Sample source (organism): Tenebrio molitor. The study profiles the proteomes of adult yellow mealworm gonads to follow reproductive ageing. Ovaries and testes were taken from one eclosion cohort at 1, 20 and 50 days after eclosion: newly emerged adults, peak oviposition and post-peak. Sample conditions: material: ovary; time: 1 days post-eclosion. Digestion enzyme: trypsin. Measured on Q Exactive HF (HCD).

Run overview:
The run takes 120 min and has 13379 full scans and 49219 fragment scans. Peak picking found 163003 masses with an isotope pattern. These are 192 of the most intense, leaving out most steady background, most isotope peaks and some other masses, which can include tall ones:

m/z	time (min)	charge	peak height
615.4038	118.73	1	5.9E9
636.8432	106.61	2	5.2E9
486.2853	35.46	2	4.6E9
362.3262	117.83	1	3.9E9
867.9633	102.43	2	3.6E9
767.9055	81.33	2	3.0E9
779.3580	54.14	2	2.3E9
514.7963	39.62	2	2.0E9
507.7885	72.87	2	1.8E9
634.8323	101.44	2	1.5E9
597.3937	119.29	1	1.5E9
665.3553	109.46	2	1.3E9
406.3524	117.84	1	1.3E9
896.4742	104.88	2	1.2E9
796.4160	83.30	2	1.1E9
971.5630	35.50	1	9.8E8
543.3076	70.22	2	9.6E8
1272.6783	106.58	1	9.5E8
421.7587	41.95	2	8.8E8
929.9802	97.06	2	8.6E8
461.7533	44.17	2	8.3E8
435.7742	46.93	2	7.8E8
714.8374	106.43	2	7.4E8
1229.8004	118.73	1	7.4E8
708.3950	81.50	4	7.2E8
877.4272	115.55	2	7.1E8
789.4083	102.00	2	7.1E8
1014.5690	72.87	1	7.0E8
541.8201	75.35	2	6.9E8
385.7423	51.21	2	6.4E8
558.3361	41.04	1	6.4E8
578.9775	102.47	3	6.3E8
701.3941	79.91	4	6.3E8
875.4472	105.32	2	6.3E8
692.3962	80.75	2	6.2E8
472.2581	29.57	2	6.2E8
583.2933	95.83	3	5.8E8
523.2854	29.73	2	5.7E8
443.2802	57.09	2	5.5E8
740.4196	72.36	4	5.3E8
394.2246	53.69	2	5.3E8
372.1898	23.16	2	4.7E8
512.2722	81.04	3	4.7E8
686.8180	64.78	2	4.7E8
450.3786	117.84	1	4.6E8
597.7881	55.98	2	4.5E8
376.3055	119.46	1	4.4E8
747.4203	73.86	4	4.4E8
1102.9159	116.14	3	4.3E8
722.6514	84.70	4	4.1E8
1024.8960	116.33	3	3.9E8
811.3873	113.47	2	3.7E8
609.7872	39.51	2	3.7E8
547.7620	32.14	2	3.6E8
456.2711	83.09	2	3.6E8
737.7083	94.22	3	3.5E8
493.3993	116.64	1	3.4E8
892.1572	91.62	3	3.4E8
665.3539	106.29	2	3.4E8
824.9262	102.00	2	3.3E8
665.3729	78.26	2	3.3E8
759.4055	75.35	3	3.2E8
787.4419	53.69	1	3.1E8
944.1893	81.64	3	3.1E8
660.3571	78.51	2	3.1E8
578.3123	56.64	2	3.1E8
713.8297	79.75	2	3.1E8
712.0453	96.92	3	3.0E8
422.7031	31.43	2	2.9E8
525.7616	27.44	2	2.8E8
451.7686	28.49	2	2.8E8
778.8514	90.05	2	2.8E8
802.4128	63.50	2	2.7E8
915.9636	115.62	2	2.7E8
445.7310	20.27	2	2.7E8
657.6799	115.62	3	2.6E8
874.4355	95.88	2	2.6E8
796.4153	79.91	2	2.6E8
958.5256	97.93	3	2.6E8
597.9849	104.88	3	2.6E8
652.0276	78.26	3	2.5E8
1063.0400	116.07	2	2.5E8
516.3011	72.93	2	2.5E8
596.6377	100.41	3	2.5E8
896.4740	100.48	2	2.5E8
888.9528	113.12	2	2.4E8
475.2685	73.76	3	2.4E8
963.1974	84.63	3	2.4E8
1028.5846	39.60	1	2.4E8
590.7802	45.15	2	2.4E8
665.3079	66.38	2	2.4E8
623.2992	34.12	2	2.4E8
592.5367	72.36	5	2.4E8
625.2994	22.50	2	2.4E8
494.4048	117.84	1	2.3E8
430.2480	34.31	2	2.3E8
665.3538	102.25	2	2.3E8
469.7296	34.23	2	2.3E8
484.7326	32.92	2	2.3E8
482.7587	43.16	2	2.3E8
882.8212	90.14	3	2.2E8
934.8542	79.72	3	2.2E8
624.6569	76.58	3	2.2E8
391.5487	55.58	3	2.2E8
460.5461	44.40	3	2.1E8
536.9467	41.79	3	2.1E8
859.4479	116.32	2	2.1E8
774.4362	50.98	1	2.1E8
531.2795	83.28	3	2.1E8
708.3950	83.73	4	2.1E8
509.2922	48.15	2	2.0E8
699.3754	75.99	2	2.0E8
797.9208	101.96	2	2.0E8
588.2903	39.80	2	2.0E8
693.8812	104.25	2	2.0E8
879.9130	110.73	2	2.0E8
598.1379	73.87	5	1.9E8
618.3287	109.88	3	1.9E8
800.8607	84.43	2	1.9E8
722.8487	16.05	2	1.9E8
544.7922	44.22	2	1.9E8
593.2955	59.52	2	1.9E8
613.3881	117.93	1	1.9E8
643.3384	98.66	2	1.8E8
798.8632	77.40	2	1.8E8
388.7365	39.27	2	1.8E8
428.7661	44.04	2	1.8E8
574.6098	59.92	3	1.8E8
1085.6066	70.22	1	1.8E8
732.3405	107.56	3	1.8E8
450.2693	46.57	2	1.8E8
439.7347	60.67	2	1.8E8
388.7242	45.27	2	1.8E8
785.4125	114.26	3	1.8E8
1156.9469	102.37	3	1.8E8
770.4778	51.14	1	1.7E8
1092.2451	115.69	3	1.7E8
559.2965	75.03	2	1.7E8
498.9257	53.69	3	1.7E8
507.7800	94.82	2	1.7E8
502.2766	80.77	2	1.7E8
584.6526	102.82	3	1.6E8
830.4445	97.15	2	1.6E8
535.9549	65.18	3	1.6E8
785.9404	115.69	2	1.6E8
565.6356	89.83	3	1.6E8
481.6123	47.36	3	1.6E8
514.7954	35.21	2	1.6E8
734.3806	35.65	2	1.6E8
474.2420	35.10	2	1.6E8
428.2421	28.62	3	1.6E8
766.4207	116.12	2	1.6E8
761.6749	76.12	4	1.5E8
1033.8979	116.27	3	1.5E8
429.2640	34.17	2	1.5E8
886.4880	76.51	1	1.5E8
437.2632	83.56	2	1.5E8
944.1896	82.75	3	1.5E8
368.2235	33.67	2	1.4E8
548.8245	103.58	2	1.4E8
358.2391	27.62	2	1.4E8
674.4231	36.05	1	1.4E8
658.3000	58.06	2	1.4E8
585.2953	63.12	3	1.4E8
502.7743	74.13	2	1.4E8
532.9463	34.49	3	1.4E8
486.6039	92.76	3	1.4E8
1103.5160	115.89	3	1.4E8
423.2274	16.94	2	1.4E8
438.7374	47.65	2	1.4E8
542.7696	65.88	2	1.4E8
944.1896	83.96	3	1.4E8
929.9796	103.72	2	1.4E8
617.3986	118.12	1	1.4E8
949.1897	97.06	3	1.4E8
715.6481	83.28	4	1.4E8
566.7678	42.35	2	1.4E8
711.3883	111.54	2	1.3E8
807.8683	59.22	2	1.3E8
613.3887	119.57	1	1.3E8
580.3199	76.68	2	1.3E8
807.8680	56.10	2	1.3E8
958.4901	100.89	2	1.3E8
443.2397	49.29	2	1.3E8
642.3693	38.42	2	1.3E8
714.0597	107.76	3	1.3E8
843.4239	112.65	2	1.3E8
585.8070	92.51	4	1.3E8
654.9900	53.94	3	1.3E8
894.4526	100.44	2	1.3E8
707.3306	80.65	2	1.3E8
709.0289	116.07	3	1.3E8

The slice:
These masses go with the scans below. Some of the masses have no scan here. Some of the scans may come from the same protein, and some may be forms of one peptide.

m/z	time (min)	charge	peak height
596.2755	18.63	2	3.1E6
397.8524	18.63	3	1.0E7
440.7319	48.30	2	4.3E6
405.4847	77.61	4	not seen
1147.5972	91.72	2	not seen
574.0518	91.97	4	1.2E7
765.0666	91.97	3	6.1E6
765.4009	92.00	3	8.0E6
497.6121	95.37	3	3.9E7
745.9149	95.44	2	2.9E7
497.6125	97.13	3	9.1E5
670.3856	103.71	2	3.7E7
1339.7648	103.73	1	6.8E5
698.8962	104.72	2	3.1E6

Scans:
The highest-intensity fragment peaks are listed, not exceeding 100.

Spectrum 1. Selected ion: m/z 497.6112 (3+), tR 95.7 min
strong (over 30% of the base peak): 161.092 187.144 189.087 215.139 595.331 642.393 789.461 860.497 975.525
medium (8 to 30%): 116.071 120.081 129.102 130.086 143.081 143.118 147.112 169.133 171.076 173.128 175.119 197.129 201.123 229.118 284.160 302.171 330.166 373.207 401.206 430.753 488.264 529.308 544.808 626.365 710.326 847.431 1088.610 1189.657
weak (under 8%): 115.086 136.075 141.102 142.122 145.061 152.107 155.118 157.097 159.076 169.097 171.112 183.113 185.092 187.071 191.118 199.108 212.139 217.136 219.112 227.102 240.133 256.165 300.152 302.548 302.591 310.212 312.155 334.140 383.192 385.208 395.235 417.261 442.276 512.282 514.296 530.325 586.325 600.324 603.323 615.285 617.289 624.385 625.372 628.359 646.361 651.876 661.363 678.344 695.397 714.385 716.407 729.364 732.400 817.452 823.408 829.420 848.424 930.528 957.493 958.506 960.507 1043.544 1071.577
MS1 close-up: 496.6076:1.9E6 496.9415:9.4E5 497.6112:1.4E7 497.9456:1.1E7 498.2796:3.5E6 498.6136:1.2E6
ID: TSLTLDAFLRPEK
Certainty: 99%
From: Apolipophorin (GEV33_014302, A0A8J6LD42)
What each peak is:
F immonium 120.081
y1-18 129.102
y1-17 130.086
y1 147.112
internal DA-28 159.076
a2 161.092
b2-18 171.076
internal SL-28 173.128
internal SL-18 183.113
internal DA 187.071
internal LT-28 187.144
b2 189.087
internal AF-28 191.118
internal LT-18 197.129
internal PE-28 199.108
internal SL 201.123
internal LT 215.139
internal AF 219.112
internal PE 227.102
internal LD 229.118
b3-18 284.160
internal LDA 300.152
b3 302.171
internal TLD-18 312.155
internal TLD 330.166
internal DAF 334.140
y3 373.207
b4-18 385.208
y6^2 395.235
internal FLR 417.261
y7^2 430.753
y8^2 488.264
y4-17 512.282
y4 529.308
y9^2 544.808
y10-18^2 586.325
y10^2 595.331
y5-18 624.385
y5-17 625.372
y5 642.393
y11^2 651.876
y6 789.461
y7 860.497
y8-17 958.506
y8 975.525
y9-17 1071.577
y9 1088.610
y10 1189.657

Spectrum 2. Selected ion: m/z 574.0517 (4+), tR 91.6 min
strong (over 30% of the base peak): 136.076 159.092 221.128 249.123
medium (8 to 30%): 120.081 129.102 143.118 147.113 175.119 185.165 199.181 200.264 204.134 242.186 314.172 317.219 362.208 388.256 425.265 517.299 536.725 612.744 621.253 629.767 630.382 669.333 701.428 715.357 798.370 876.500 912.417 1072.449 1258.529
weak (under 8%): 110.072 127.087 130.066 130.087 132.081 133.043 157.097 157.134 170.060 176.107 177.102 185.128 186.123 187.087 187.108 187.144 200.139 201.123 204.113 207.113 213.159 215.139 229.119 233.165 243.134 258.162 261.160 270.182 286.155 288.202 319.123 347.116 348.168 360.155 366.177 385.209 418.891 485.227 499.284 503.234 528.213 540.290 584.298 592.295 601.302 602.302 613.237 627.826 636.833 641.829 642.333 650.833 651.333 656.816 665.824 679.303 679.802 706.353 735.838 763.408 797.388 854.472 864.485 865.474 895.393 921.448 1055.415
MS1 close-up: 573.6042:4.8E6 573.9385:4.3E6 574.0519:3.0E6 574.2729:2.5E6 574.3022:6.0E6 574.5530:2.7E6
ID: EVHHVGKDELGVEYALEAIGK
Certainty: 99%
From: Apolipophorin (GEV33_014302, A0A8J6LD42)
What each peak is:
H immonium 110.072
y1-18 129.102
y1-17 130.087
Y immonium 136.076
y1 147.113
y2-18 186.123
y2-17 187.108
a2 201.123
y2 204.134
b2 229.119
internal LGV 270.182
internal ALE 314.172
y3 317.219
b3-18 348.168
b3 366.177
b7-18^2 385.209
y4 388.256
b4-18 485.227
y5-18 499.284
b4 503.234
y5 517.299
b5-18 584.298
b11-18^2 592.295
b11^2 601.302
b5 602.302
y6 630.382
b12-18^2 641.829
b12-18^2 13C 642.333
b12^2 650.833
b13-18^2 706.353
b13^2 715.357
y8 864.485

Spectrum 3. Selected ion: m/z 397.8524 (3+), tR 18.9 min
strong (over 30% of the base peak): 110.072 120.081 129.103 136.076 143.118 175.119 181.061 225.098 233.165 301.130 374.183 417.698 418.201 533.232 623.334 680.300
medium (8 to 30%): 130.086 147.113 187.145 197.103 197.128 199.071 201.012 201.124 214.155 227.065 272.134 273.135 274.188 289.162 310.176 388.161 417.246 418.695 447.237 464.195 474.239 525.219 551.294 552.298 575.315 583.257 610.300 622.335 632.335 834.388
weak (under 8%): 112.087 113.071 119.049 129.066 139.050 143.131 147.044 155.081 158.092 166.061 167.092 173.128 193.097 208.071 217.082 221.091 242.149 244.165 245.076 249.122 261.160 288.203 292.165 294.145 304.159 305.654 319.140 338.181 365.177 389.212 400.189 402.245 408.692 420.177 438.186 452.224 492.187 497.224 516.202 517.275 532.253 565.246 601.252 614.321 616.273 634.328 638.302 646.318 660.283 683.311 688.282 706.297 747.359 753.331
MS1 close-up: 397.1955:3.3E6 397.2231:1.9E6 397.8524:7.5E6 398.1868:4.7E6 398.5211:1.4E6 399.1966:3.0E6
ID: EDLSHYHYK
Certainty: 99%
From: Apolipophorin (GEV33_014302, A0A8J6LD42)
What each peak is:
H immonium 110.072
y1-18 129.103
y1-17 130.086
Y immonium 136.076
y1 147.113
a2 217.082
b2-18 227.065
b2 245.076
y2-18 292.165
y4^2 305.654
y2 310.176
internal LSH 338.181
y5^2 374.183
internal SHY 388.161
y6-18^2 408.692
y6^2 417.698
y6^2 13C 418.201
internal HYH 438.186
y3 447.237
internal YHY 464.195
y7^2 474.239
internal SHYH 525.219
internal HYHY 601.252
y4 610.300
y5 747.359
y6 834.388

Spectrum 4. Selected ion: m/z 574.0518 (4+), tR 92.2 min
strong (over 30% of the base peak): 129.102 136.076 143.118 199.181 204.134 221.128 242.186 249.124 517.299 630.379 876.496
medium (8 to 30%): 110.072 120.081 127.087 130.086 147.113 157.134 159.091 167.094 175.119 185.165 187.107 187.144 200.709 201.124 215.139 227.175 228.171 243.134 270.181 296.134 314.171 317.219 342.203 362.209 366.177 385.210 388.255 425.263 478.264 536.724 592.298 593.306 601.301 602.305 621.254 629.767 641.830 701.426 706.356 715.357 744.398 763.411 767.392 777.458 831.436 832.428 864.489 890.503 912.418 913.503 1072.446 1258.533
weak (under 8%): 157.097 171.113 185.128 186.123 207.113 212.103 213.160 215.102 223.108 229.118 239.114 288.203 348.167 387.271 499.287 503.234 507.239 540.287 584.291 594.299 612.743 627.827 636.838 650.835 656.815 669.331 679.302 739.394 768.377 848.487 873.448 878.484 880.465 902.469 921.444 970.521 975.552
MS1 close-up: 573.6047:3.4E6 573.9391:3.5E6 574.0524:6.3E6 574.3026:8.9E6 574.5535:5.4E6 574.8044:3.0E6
The same precursor as scan 2. Shared peaks include that scan's b13^2, y1, y2, y3, y4, y5, y6 and y8.
ID: EVHHVGKDELGVEYALEAIGK
Certainty: 99%
From: Apolipophorin (GEV33_014302, A0A8J6LD42)
What each peak is:
H immonium 110.072
y1-18 129.102
y1-17 130.086
Y immonium 136.076
y1 147.113
y2-18 186.123
y2-17 187.107
a2 201.124
y2 204.134
b2 229.118
internal LGV 270.181
internal ALE 314.171
y3 317.219
b3-18 348.167
b3 366.177
b7-18^2 385.210
y4 388.255
y5-18 499.287
b4 503.234
b9-18^2 507.239
y5 517.299
b5-18 584.291
b11-18^2 592.298
b11^2 601.301
b5 602.305
y6 630.379
b12-18^2 641.830
b12^2 650.835
b13-18^2 706.356
b13^2 715.357
y8 864.489

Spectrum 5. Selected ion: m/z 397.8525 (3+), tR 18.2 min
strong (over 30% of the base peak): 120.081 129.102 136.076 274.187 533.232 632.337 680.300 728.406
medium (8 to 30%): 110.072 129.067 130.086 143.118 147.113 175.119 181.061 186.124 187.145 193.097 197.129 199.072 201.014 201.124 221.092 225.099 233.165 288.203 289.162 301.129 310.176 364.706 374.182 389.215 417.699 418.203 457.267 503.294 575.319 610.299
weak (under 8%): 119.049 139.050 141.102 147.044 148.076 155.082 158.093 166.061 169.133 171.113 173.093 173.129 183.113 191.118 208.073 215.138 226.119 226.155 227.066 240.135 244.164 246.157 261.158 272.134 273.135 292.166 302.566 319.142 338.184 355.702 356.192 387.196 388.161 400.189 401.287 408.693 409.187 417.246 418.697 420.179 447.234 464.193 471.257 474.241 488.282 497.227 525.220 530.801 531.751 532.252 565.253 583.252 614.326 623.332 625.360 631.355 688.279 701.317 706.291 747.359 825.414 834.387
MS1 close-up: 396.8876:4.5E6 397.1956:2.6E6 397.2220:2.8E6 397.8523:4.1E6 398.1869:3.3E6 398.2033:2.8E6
The same precursor as scan 3. The peaks in common include scan 3's y2, y3, y4, y5, y5^2, y6, y6^2 and y7^2.
ID: EDLSHYHYK
Certainty: 99%
From: Apolipophorin (GEV33_014302, A0A8J6LD42)
What each peak is:
H immonium 110.072
y1-18 129.102
y1-17 130.086
Y immonium 136.076
y1 147.113
b2-18 227.066
y2-18 292.166
y2 310.176
internal LSH 338.184
y5^2 374.182
internal SHY 388.161
y6-18^2 408.693
y6-17^2 409.187
y6^2 417.699
y6^2 13C 418.203
y3 447.234
internal YHY 464.193
y7^2 474.241
internal SHYH 525.220
y8^2 531.751
y8^2 13C 532.252
y4 610.299
y5 747.359
y6 834.387

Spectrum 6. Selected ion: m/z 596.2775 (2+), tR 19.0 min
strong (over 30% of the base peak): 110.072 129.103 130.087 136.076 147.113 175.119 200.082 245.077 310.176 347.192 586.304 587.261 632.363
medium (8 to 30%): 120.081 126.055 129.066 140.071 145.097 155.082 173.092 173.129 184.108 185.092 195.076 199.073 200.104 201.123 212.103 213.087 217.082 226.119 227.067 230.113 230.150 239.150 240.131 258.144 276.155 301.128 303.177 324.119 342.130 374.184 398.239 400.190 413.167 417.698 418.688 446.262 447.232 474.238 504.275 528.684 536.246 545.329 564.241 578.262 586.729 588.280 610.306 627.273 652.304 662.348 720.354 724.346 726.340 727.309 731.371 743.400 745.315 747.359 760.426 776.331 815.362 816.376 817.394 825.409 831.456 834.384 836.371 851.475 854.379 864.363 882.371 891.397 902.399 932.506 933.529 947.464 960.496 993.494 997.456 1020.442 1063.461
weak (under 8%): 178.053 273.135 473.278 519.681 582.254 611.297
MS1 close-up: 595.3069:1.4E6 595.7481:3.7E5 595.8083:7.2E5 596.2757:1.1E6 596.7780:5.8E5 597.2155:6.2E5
The same neutral mass as scan 5, at another charge. Recurring here: that scan's y2, y3, y4, y5, y5^2, y6, y6^2 and y7^2.
ID: EDLSHYHYK
Certainty: 99%
From: Apolipophorin (GEV33_014302, A0A8J6LD42)
What each peak is:
H immonium 110.072
y1-18 129.103
y1-17 130.087
Y immonium 136.076
y1 147.113
a2 217.082
b2-18 227.067
b2 245.077
y2 310.176
y5^2 374.184
y6^2 417.698
y3 447.232
y7^2 474.238
b5-18 564.241
b5 582.254
precursor-18^2 587.261
y4 610.306
b6-18 727.309
b6 745.315
y5 747.359
y6-18 816.376
y6 834.384
a7 854.379
b7-18 864.363
b7 882.371
y7 947.464

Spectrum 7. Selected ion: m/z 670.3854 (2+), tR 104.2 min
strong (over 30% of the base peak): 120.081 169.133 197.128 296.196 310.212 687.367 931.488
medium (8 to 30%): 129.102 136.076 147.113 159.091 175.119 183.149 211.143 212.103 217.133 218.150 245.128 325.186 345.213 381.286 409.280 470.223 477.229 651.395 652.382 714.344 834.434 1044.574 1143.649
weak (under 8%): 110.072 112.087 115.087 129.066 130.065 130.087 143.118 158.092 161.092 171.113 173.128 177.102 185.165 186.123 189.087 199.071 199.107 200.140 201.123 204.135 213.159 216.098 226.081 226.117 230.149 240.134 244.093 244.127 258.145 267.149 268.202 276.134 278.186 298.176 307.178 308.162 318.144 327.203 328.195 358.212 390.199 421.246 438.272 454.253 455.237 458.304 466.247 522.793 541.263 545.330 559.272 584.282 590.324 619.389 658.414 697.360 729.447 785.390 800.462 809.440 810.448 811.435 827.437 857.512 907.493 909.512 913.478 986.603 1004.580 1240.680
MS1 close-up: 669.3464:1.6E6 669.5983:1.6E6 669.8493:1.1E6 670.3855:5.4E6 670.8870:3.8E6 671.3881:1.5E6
ID: VPVLPFPLSGDAK
Certainty: 99%
From: Apolipophorin (GEV33_014302, A0A8J6LD42)
What each peak is:
F immonium 120.081
y1-18 129.102
y1-17 130.087
y1 147.113
a2 169.133
internal LP-28 183.149
internal VL-28 185.165
b2 197.128
y2-18 200.140
y2-17 201.123
internal LP 211.143
internal VL 213.159
internal PF-28 217.133
y2 218.150
internal LSG-18 240.134
internal GDA 244.093
internal PF 245.128
internal LSG 258.145
a3 268.202
b3-18 278.186
b3 296.196
internal PLS 298.176
internal PVL 310.212
internal LPF 358.212
a4 381.286
y4 390.199
b4 409.280
y9^2 466.247
internal PLSGD 470.223
y5 477.229
y10^2 522.793
internal PLSGDA 541.263
y7 687.367
y8 834.434
y9-18 913.478
y9 931.488
y10 1044.574
y11 1143.649
y12 1240.680

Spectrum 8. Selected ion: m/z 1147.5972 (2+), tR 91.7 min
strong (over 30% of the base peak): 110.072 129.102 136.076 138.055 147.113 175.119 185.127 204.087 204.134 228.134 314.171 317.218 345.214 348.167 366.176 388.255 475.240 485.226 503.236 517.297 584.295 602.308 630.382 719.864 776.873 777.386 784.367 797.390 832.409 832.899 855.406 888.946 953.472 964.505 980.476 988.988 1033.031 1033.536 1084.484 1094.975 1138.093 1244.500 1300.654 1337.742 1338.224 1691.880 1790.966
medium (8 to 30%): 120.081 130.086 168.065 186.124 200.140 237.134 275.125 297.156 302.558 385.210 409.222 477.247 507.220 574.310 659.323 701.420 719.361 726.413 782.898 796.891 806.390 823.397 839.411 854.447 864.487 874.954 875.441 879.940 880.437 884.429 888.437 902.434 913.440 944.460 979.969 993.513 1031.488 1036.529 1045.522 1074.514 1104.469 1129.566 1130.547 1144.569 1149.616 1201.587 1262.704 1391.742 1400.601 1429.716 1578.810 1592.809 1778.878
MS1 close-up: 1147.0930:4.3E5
ID: EVHHVGKDELGVEYALEAIGK picked at isotope +1
Certainty: 99%
From: Apolipophorin (GEV33_014302, A0A8J6LD42)
What each peak is:
H immonium 110.072
y1-18 129.102
y1-17 130.086
Y immonium 136.076
y1 147.113
internal AL 185.127
y2-18 186.124
y2 204.134
internal VH 237.134
internal HH 275.125
internal ALE 314.171
y3 317.218
b3-18 348.167
b3 366.176
internal ALEA 385.210
y4 388.255
a4 475.240
b4-18 485.226
b4 503.236
y5 517.297
a5 574.310
b5-18 584.295
b5 602.308
y6 630.382
b6 659.323
y7 701.420
b14^2 796.891
b14^2 13C 797.390
b15-18^2 823.397
b15^2 832.409
y8 864.487
b16-18^2 879.940
b16-17^2 880.437
b8-18 884.429
b16^2 888.946
b8 902.434
b17-18^2 944.460
b17^2 953.472
y18^2 964.505
b18-18^2 979.969
b18-17^2 980.476
b18^2 988.988
y9 993.513
b9 1031.488
y19^2 1033.031
y19^2 13C 1033.536
b19-18^2 1036.529
b19^2 1045.522
precursor-18^2 1138.093
b10 1144.569
y11 1149.616
b11 1201.587
y12 1262.704
b12 1300.654
y13 1391.742
b13 1429.716
y16 1691.880
y17 1790.966

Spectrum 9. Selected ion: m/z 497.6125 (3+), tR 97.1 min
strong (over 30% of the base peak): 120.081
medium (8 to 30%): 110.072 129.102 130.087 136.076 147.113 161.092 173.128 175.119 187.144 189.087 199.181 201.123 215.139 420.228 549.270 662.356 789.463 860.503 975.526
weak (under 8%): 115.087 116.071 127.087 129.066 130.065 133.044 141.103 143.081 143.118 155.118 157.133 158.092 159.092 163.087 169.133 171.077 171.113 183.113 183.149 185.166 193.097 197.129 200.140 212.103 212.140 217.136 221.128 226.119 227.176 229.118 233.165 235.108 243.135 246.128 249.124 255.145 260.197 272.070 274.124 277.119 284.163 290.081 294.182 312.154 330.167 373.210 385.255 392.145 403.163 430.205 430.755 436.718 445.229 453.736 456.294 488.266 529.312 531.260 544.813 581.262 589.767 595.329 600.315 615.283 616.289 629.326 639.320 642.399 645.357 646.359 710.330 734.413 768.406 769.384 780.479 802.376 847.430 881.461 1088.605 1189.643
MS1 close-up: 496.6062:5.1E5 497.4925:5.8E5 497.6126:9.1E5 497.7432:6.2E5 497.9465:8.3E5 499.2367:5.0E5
The same precursor as scan 1. The peaks in common include that scan's y7, y7^2, y8, y8^2, y9, y9^2, y10 and y10^2.
ID: TSLTLDAFLRPEK
Certainty: 99%
From: Apolipophorin (GEV33_014302, A0A8J6LD42)
What each peak is:
F immonium 120.081
y1-18 129.102
y1-17 130.087
y1 147.113
a2 161.092
b2-18 171.077
b2 189.087
b3-18 284.163
internal TLD-18 312.154
internal TLD 330.167
y3 373.210
y7^2 430.755
y8^2 488.266
y4 529.312
y9^2 544.813
y10^2 595.329
y5 642.399
y6 789.463
y7 860.503
y8 975.526
y9 1088.605
y10 1189.643

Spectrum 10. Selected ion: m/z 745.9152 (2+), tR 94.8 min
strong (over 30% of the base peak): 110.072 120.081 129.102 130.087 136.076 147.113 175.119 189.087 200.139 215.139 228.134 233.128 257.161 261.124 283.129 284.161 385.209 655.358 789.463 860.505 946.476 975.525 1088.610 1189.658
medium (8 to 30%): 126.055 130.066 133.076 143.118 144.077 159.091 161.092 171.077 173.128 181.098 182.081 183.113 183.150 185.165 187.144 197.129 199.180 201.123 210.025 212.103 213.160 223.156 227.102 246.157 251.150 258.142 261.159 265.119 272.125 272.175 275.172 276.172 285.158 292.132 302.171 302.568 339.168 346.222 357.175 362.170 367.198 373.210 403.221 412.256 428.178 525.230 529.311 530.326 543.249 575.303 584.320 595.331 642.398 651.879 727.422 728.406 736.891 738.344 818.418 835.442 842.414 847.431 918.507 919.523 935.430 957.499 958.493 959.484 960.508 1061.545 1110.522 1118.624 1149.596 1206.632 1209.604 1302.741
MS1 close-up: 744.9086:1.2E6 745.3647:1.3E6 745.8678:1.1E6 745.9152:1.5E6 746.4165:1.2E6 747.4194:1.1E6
Same neutral mass as scan 9, in a different charge state, but 2 min earlier. The peaks in common include that scan's y4, y5, y6, y7, y8, y9, y10 and y10^2.
ID: TSLTLDAFLRPEK
Certainty: 99%
From: Apolipophorin (GEV33_014302, A0A8J6LD42)
What each peak is:
F immonium 120.081
y1-18 129.102
y1-17 130.087
y1 147.113
a2 161.092
b2-18 171.077
b2 189.087
y2-18 258.142
b3-18 284.161
b3 302.171
y3 373.210
b4-18 385.209
b4 403.221
y4 529.311
y10^2 595.331
y5 642.398
y11^2 651.879
y6 789.463
y7 860.505
y8-17 958.493
y8 975.525
y9 1088.610
b10 1118.624
y10 1189.658
y11 1302.741

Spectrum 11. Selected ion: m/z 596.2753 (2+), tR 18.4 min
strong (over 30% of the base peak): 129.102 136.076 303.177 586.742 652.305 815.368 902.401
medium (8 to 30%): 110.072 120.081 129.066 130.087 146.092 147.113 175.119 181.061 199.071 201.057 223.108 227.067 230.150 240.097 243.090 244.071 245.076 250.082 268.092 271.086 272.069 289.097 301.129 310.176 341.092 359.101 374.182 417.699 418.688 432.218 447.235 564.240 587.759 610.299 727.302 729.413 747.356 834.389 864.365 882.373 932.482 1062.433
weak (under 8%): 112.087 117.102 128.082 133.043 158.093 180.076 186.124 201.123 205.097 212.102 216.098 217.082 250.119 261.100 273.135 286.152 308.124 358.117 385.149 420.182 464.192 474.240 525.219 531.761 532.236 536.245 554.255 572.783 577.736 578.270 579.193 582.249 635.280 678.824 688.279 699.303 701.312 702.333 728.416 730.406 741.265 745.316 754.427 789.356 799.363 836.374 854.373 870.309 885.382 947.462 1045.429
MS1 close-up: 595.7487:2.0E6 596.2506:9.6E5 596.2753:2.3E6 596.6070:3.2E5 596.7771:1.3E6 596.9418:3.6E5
Same neutral mass as scan 5, at another charge and at about the same time. The peaks in common include that scan's y2, y3, y4, y5, y5^2, y6, y6^2 and y7^2.
ID: EDLSHYHYK
Certainty: 99%
From: Apolipophorin (GEV33_014302, A0A8J6LD42)
What each peak is:
H immonium 110.072
y1-18 129.102
y1-17 130.087
Y immonium 136.076
y1 147.113
a2 217.082
b2-18 227.067
b2 245.076
y2 310.176
y5^2 374.182
y6^2 417.699
y3 447.235
internal YHY 464.192
y7^2 474.240
internal SHYH 525.219
a5 554.255
b5-18 564.240
b5 582.249
precursor-17^2 587.759
y4 610.299
b6-18 727.302
b6 745.316
y5 747.356
y6 834.389
a7 854.373
b7-18 864.365
b7 882.373
b8 1045.429
Likely also present: QC(+57.02)SYGYEQR (2+), giving y1 175.119, b2 289.097, y2 303.177, y3 432.218, y5 652.305, y6 815.368, y7 902.401, y8 1062.433

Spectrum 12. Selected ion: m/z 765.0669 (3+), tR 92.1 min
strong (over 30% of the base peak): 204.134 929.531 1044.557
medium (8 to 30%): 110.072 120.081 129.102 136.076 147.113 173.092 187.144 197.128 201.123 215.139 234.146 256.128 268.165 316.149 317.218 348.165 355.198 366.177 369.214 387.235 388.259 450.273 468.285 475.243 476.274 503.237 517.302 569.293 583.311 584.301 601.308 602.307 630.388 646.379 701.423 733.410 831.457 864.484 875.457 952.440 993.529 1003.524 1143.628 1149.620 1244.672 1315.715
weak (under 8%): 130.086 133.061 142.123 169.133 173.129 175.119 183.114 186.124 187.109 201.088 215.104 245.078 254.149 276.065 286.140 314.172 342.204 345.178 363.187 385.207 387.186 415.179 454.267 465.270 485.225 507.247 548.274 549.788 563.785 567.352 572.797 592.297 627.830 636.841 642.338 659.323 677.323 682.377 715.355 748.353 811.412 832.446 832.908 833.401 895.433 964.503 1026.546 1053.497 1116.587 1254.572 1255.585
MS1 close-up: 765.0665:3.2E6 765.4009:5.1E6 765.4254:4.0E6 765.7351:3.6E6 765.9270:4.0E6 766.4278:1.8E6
Same neutral mass as scan 4, at another charge and at about the same time. The peaks in common include that scan's b13^2, y1, y2, y3, y4, y5, y6 and y8.
ID: EVHHVGKDELGVEYALEAIGK
Certainty: 99%
From: Apolipophorin (GEV33_014302, A0A8J6LD42)
What each peak is:
H immonium 110.072
y1-18 129.102
y1-17 130.086
Y immonium 136.076
y1 147.113
y2-18 186.124
y2-17 187.109
a2 201.123
y2 204.134
internal GVE 286.140
internal ALE 314.172
y3 317.218
y7-18^2 342.204
b3-18 348.165
b3 366.177
b7-18^2 385.207
y4 388.259
a4 475.243
b4-18 485.225
b4 503.237
b9-18^2 507.247
y5 517.302
b10-18^2 563.785
b10^2 572.797
b5-18 584.301
b11-18^2 592.297
b11^2 601.308
b5 602.307
y6 630.388
b6 659.323
y7 701.423
b13^2 715.355
y8 864.484
y18^2 964.503
y9 993.529
y11 1149.620
y12-18 1244.672
Likely also present: LTATVDPVSGIIESK (2+), giving b2 215.139, y2 234.146, y3 363.187, y4 476.274, y6 646.379, y7 733.410, y9 929.531, y10 1044.557, y11 1143.628, y13 1315.715

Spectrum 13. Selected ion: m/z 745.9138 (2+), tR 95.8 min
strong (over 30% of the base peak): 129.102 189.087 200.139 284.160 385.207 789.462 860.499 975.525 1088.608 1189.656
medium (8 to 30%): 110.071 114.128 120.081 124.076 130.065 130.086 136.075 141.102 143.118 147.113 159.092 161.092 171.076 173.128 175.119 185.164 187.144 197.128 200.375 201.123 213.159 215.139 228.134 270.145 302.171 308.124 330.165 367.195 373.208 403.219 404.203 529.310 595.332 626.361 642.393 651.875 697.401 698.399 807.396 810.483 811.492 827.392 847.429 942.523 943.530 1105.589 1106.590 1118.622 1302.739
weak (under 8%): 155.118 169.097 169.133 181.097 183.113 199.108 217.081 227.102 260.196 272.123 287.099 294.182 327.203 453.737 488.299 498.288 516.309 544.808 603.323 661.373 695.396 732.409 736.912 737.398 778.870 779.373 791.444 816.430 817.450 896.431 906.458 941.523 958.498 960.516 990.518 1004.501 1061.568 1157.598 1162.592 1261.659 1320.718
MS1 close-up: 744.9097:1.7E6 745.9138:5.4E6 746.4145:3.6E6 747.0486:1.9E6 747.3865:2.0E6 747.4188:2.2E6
Same neutral mass as scan 1, in a different charge state and at about the same time. Shared peaks include scan 1's y6, y7, y8, y9, y9^2, y10, y10^2 and y11^2.
ID: TSLTLDAFLRPEK
Certainty: 99%
From: Apolipophorin (GEV33_014302, A0A8J6LD42)
What each peak is:
F immonium 120.081
y1-18 129.102
y1-17 130.086
y1 147.113
a2 161.092
b2-18 171.076
internal SL-28 173.128
internal SL-18 183.113
internal LT-28 187.144
b2 189.087
internal LT-18 197.128
internal PE-28 199.108
internal SL 201.123
internal LT 215.139
internal PE 227.102
b3-18 284.160
b3 302.171
internal TLD 330.165
y3 373.208
b4-18 385.207
b4 403.219
internal AFLR 488.299
b5-18 498.288
y4 529.310
y9^2 544.808
y10^2 595.332
y5 642.393
y11^2 651.875
y12^2 695.396
precursor-18^2 736.912
precursor-17^2 737.398
y6 789.462
y7 860.499
y8-17 958.498
y8 975.525
y9 1088.608
b10 1118.622
y10 1189.656
y11 1302.739

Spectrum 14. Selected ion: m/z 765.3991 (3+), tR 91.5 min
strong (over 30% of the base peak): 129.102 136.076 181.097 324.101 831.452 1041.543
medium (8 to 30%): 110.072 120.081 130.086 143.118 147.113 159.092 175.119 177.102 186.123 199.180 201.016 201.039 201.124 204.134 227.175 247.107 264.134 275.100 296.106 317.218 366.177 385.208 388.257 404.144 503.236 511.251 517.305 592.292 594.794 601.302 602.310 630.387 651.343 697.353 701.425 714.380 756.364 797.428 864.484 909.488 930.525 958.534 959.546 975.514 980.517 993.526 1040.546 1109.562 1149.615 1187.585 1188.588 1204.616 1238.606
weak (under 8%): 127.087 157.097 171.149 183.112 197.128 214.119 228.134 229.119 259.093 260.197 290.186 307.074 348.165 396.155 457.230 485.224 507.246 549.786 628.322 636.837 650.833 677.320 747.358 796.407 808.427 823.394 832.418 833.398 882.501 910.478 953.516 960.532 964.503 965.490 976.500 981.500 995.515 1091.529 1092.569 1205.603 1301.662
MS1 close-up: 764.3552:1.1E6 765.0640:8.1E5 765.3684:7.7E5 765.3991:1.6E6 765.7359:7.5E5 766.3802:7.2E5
ID: EVHHVGKDELGVEYALEAIGK picked at isotope +1
Certainty: 99%
From: Apolipophorin (GEV33_014302, A0A8J6LD42)
What each peak is:
H immonium 110.072
y1-18 129.102
y1-17 130.086
Y immonium 136.076
y1 147.113
y2-18 186.123
a2 201.124
y2 204.134
b2 229.119
y3 317.218
b3-18 348.165
b3 366.177
b7-18^2 385.208
y4 388.257
b4-18 485.224
b4 503.236
b9-18^2 507.246
y5 517.305
b11-18^2 592.292
b11^2 601.302
b5 602.310
y6 630.387
b12^2 650.833
y7 701.425
b15-18^2 823.394
b15^2 832.418
y8 864.484
y18^2 964.503
y9-18 975.514
y9-17 976.500
y9 993.526
y11 1149.615

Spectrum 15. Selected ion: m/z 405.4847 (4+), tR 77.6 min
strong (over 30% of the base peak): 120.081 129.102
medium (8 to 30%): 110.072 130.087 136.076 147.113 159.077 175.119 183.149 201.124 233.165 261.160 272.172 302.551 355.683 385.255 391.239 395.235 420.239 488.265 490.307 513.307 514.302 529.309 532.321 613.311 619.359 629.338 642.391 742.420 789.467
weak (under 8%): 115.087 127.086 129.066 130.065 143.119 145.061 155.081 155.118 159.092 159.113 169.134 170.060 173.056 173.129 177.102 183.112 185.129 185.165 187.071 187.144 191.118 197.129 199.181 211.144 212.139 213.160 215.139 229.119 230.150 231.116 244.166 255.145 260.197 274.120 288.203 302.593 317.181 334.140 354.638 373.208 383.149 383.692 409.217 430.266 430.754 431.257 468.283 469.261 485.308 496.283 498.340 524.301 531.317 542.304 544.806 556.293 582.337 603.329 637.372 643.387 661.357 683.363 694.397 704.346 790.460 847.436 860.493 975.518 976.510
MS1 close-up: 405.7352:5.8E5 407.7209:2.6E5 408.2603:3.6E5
Compared with scan 10, the neutral mass is about 128.09 Da heavier. Recurring here: that scan's y1, y3, y4, y5, y6, y7 and y8. Shifted by that mass: that scan's b2 to 317.181 (b3 here), b3 to 430.266 (b4 here), b4 to 531.317 (b5 here).
ID: KTSLTLDAFLRPEK
Certainty: 99%
From: Apolipophorin (GEV33_014302, A0A8J6LD42)
What each peak is:
F immonium 120.081
y1-18 129.102
y1-17 130.087
y1 147.113
b3^2 159.092
b2-18 212.139
b2 230.150
b3 317.181
internal DAF 334.140
y3 373.208
y6^2 395.235
b4 430.266
y7^2 430.754
y7^2 13C 431.257
y8^2 488.265
b5-18 513.307
y4 529.309
b5 531.317
y9^2 544.806
y5 642.391
y6 789.467
y7 860.493
y8 975.518

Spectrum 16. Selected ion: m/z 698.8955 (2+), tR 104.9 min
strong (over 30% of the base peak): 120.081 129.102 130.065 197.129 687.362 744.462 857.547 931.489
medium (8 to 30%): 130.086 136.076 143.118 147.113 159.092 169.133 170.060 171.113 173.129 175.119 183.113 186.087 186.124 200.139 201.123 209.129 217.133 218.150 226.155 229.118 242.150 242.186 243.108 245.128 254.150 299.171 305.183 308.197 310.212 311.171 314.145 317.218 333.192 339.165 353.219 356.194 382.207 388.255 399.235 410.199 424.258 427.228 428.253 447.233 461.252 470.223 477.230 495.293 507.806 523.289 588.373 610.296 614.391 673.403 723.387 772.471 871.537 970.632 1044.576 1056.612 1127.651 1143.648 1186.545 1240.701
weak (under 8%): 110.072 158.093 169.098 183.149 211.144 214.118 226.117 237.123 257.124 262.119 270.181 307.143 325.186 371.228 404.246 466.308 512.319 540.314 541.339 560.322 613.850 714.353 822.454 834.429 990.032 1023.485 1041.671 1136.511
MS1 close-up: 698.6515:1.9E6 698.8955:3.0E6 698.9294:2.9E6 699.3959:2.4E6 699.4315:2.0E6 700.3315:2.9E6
Relative to scan 7, this peptide measures about 57.02 Da heavier. Shared peaks include that scan's y2, y5, y7, y8, y9, y10, y11 and y12. Moved by the same mass: scan 7's b2 to 254.150, b3 to 353.219, b4 to 466.308.
ID: (+57.02)-VPVLPFPLSGDAK
Certainty: 85%
From: Apolipophorin (GEV33_014302, A0A8J6LD42)
What each peak is:
F immonium 120.081
a1 129.102
y1-17 130.086
y1 147.113
y2-18 200.139
y2-17 201.123
y2 218.150
a2 226.155
b2 254.150
internal PVL 310.212
b3 353.219
b4 466.308
internal PLSGD 470.223
y5 477.230
y7 687.362
y8 834.429
y9 931.489
y10 1044.576
y11 1143.648
y12 1240.701

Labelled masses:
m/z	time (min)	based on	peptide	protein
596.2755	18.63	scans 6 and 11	EDLSHYHYK	Apolipophorin (A0A8J6LD42)
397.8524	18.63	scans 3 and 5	EDLSHYHYK	Apolipophorin (A0A8J6LD42)
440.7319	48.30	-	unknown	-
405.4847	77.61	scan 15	KTSLTLDAFLRPEK	Apolipophorin (A0A8J6LD42)
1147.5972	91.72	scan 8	EVHHVGKDELGVEYALEAIGK picked at isotope +1	Apolipophorin (A0A8J6LD42)
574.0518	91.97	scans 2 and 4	EVHHVGKDELGVEYALEAIGK	Apolipophorin (A0A8J6LD42)
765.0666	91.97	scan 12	EVHHVGKDELGVEYALEAIGK	Apolipophorin (A0A8J6LD42)
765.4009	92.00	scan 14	EVHHVGKDELGVEYALEAIGK picked at isotope +1	Apolipophorin (A0A8J6LD42)
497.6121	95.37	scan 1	TSLTLDAFLRPEK	Apolipophorin (A0A8J6LD42)
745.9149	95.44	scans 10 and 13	TSLTLDAFLRPEK	Apolipophorin (A0A8J6LD42)
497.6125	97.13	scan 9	TSLTLDAFLRPEK	Apolipophorin (A0A8J6LD42)
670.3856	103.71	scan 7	VPVLPFPLSGDAK	Apolipophorin (A0A8J6LD42)
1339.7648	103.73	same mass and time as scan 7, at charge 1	VPVLPFPLSGDAK	Apolipophorin (A0A8J6LD42)
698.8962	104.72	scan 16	(+57.02)-VPVLPFPLSGDAK	Apolipophorin (A0A8J6LD42)

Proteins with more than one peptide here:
- Scans 1, 2, 3, 4, 5, 6, 7, 8, 9, 10, 11, 12, 13, 14, 15 and 16: 5 peptides of Apolipophorin (GEV33_014302, A0A8J6LD42). These scans cover residues 968-980, 988-1017 and 1022-1035 of its 3355 residues.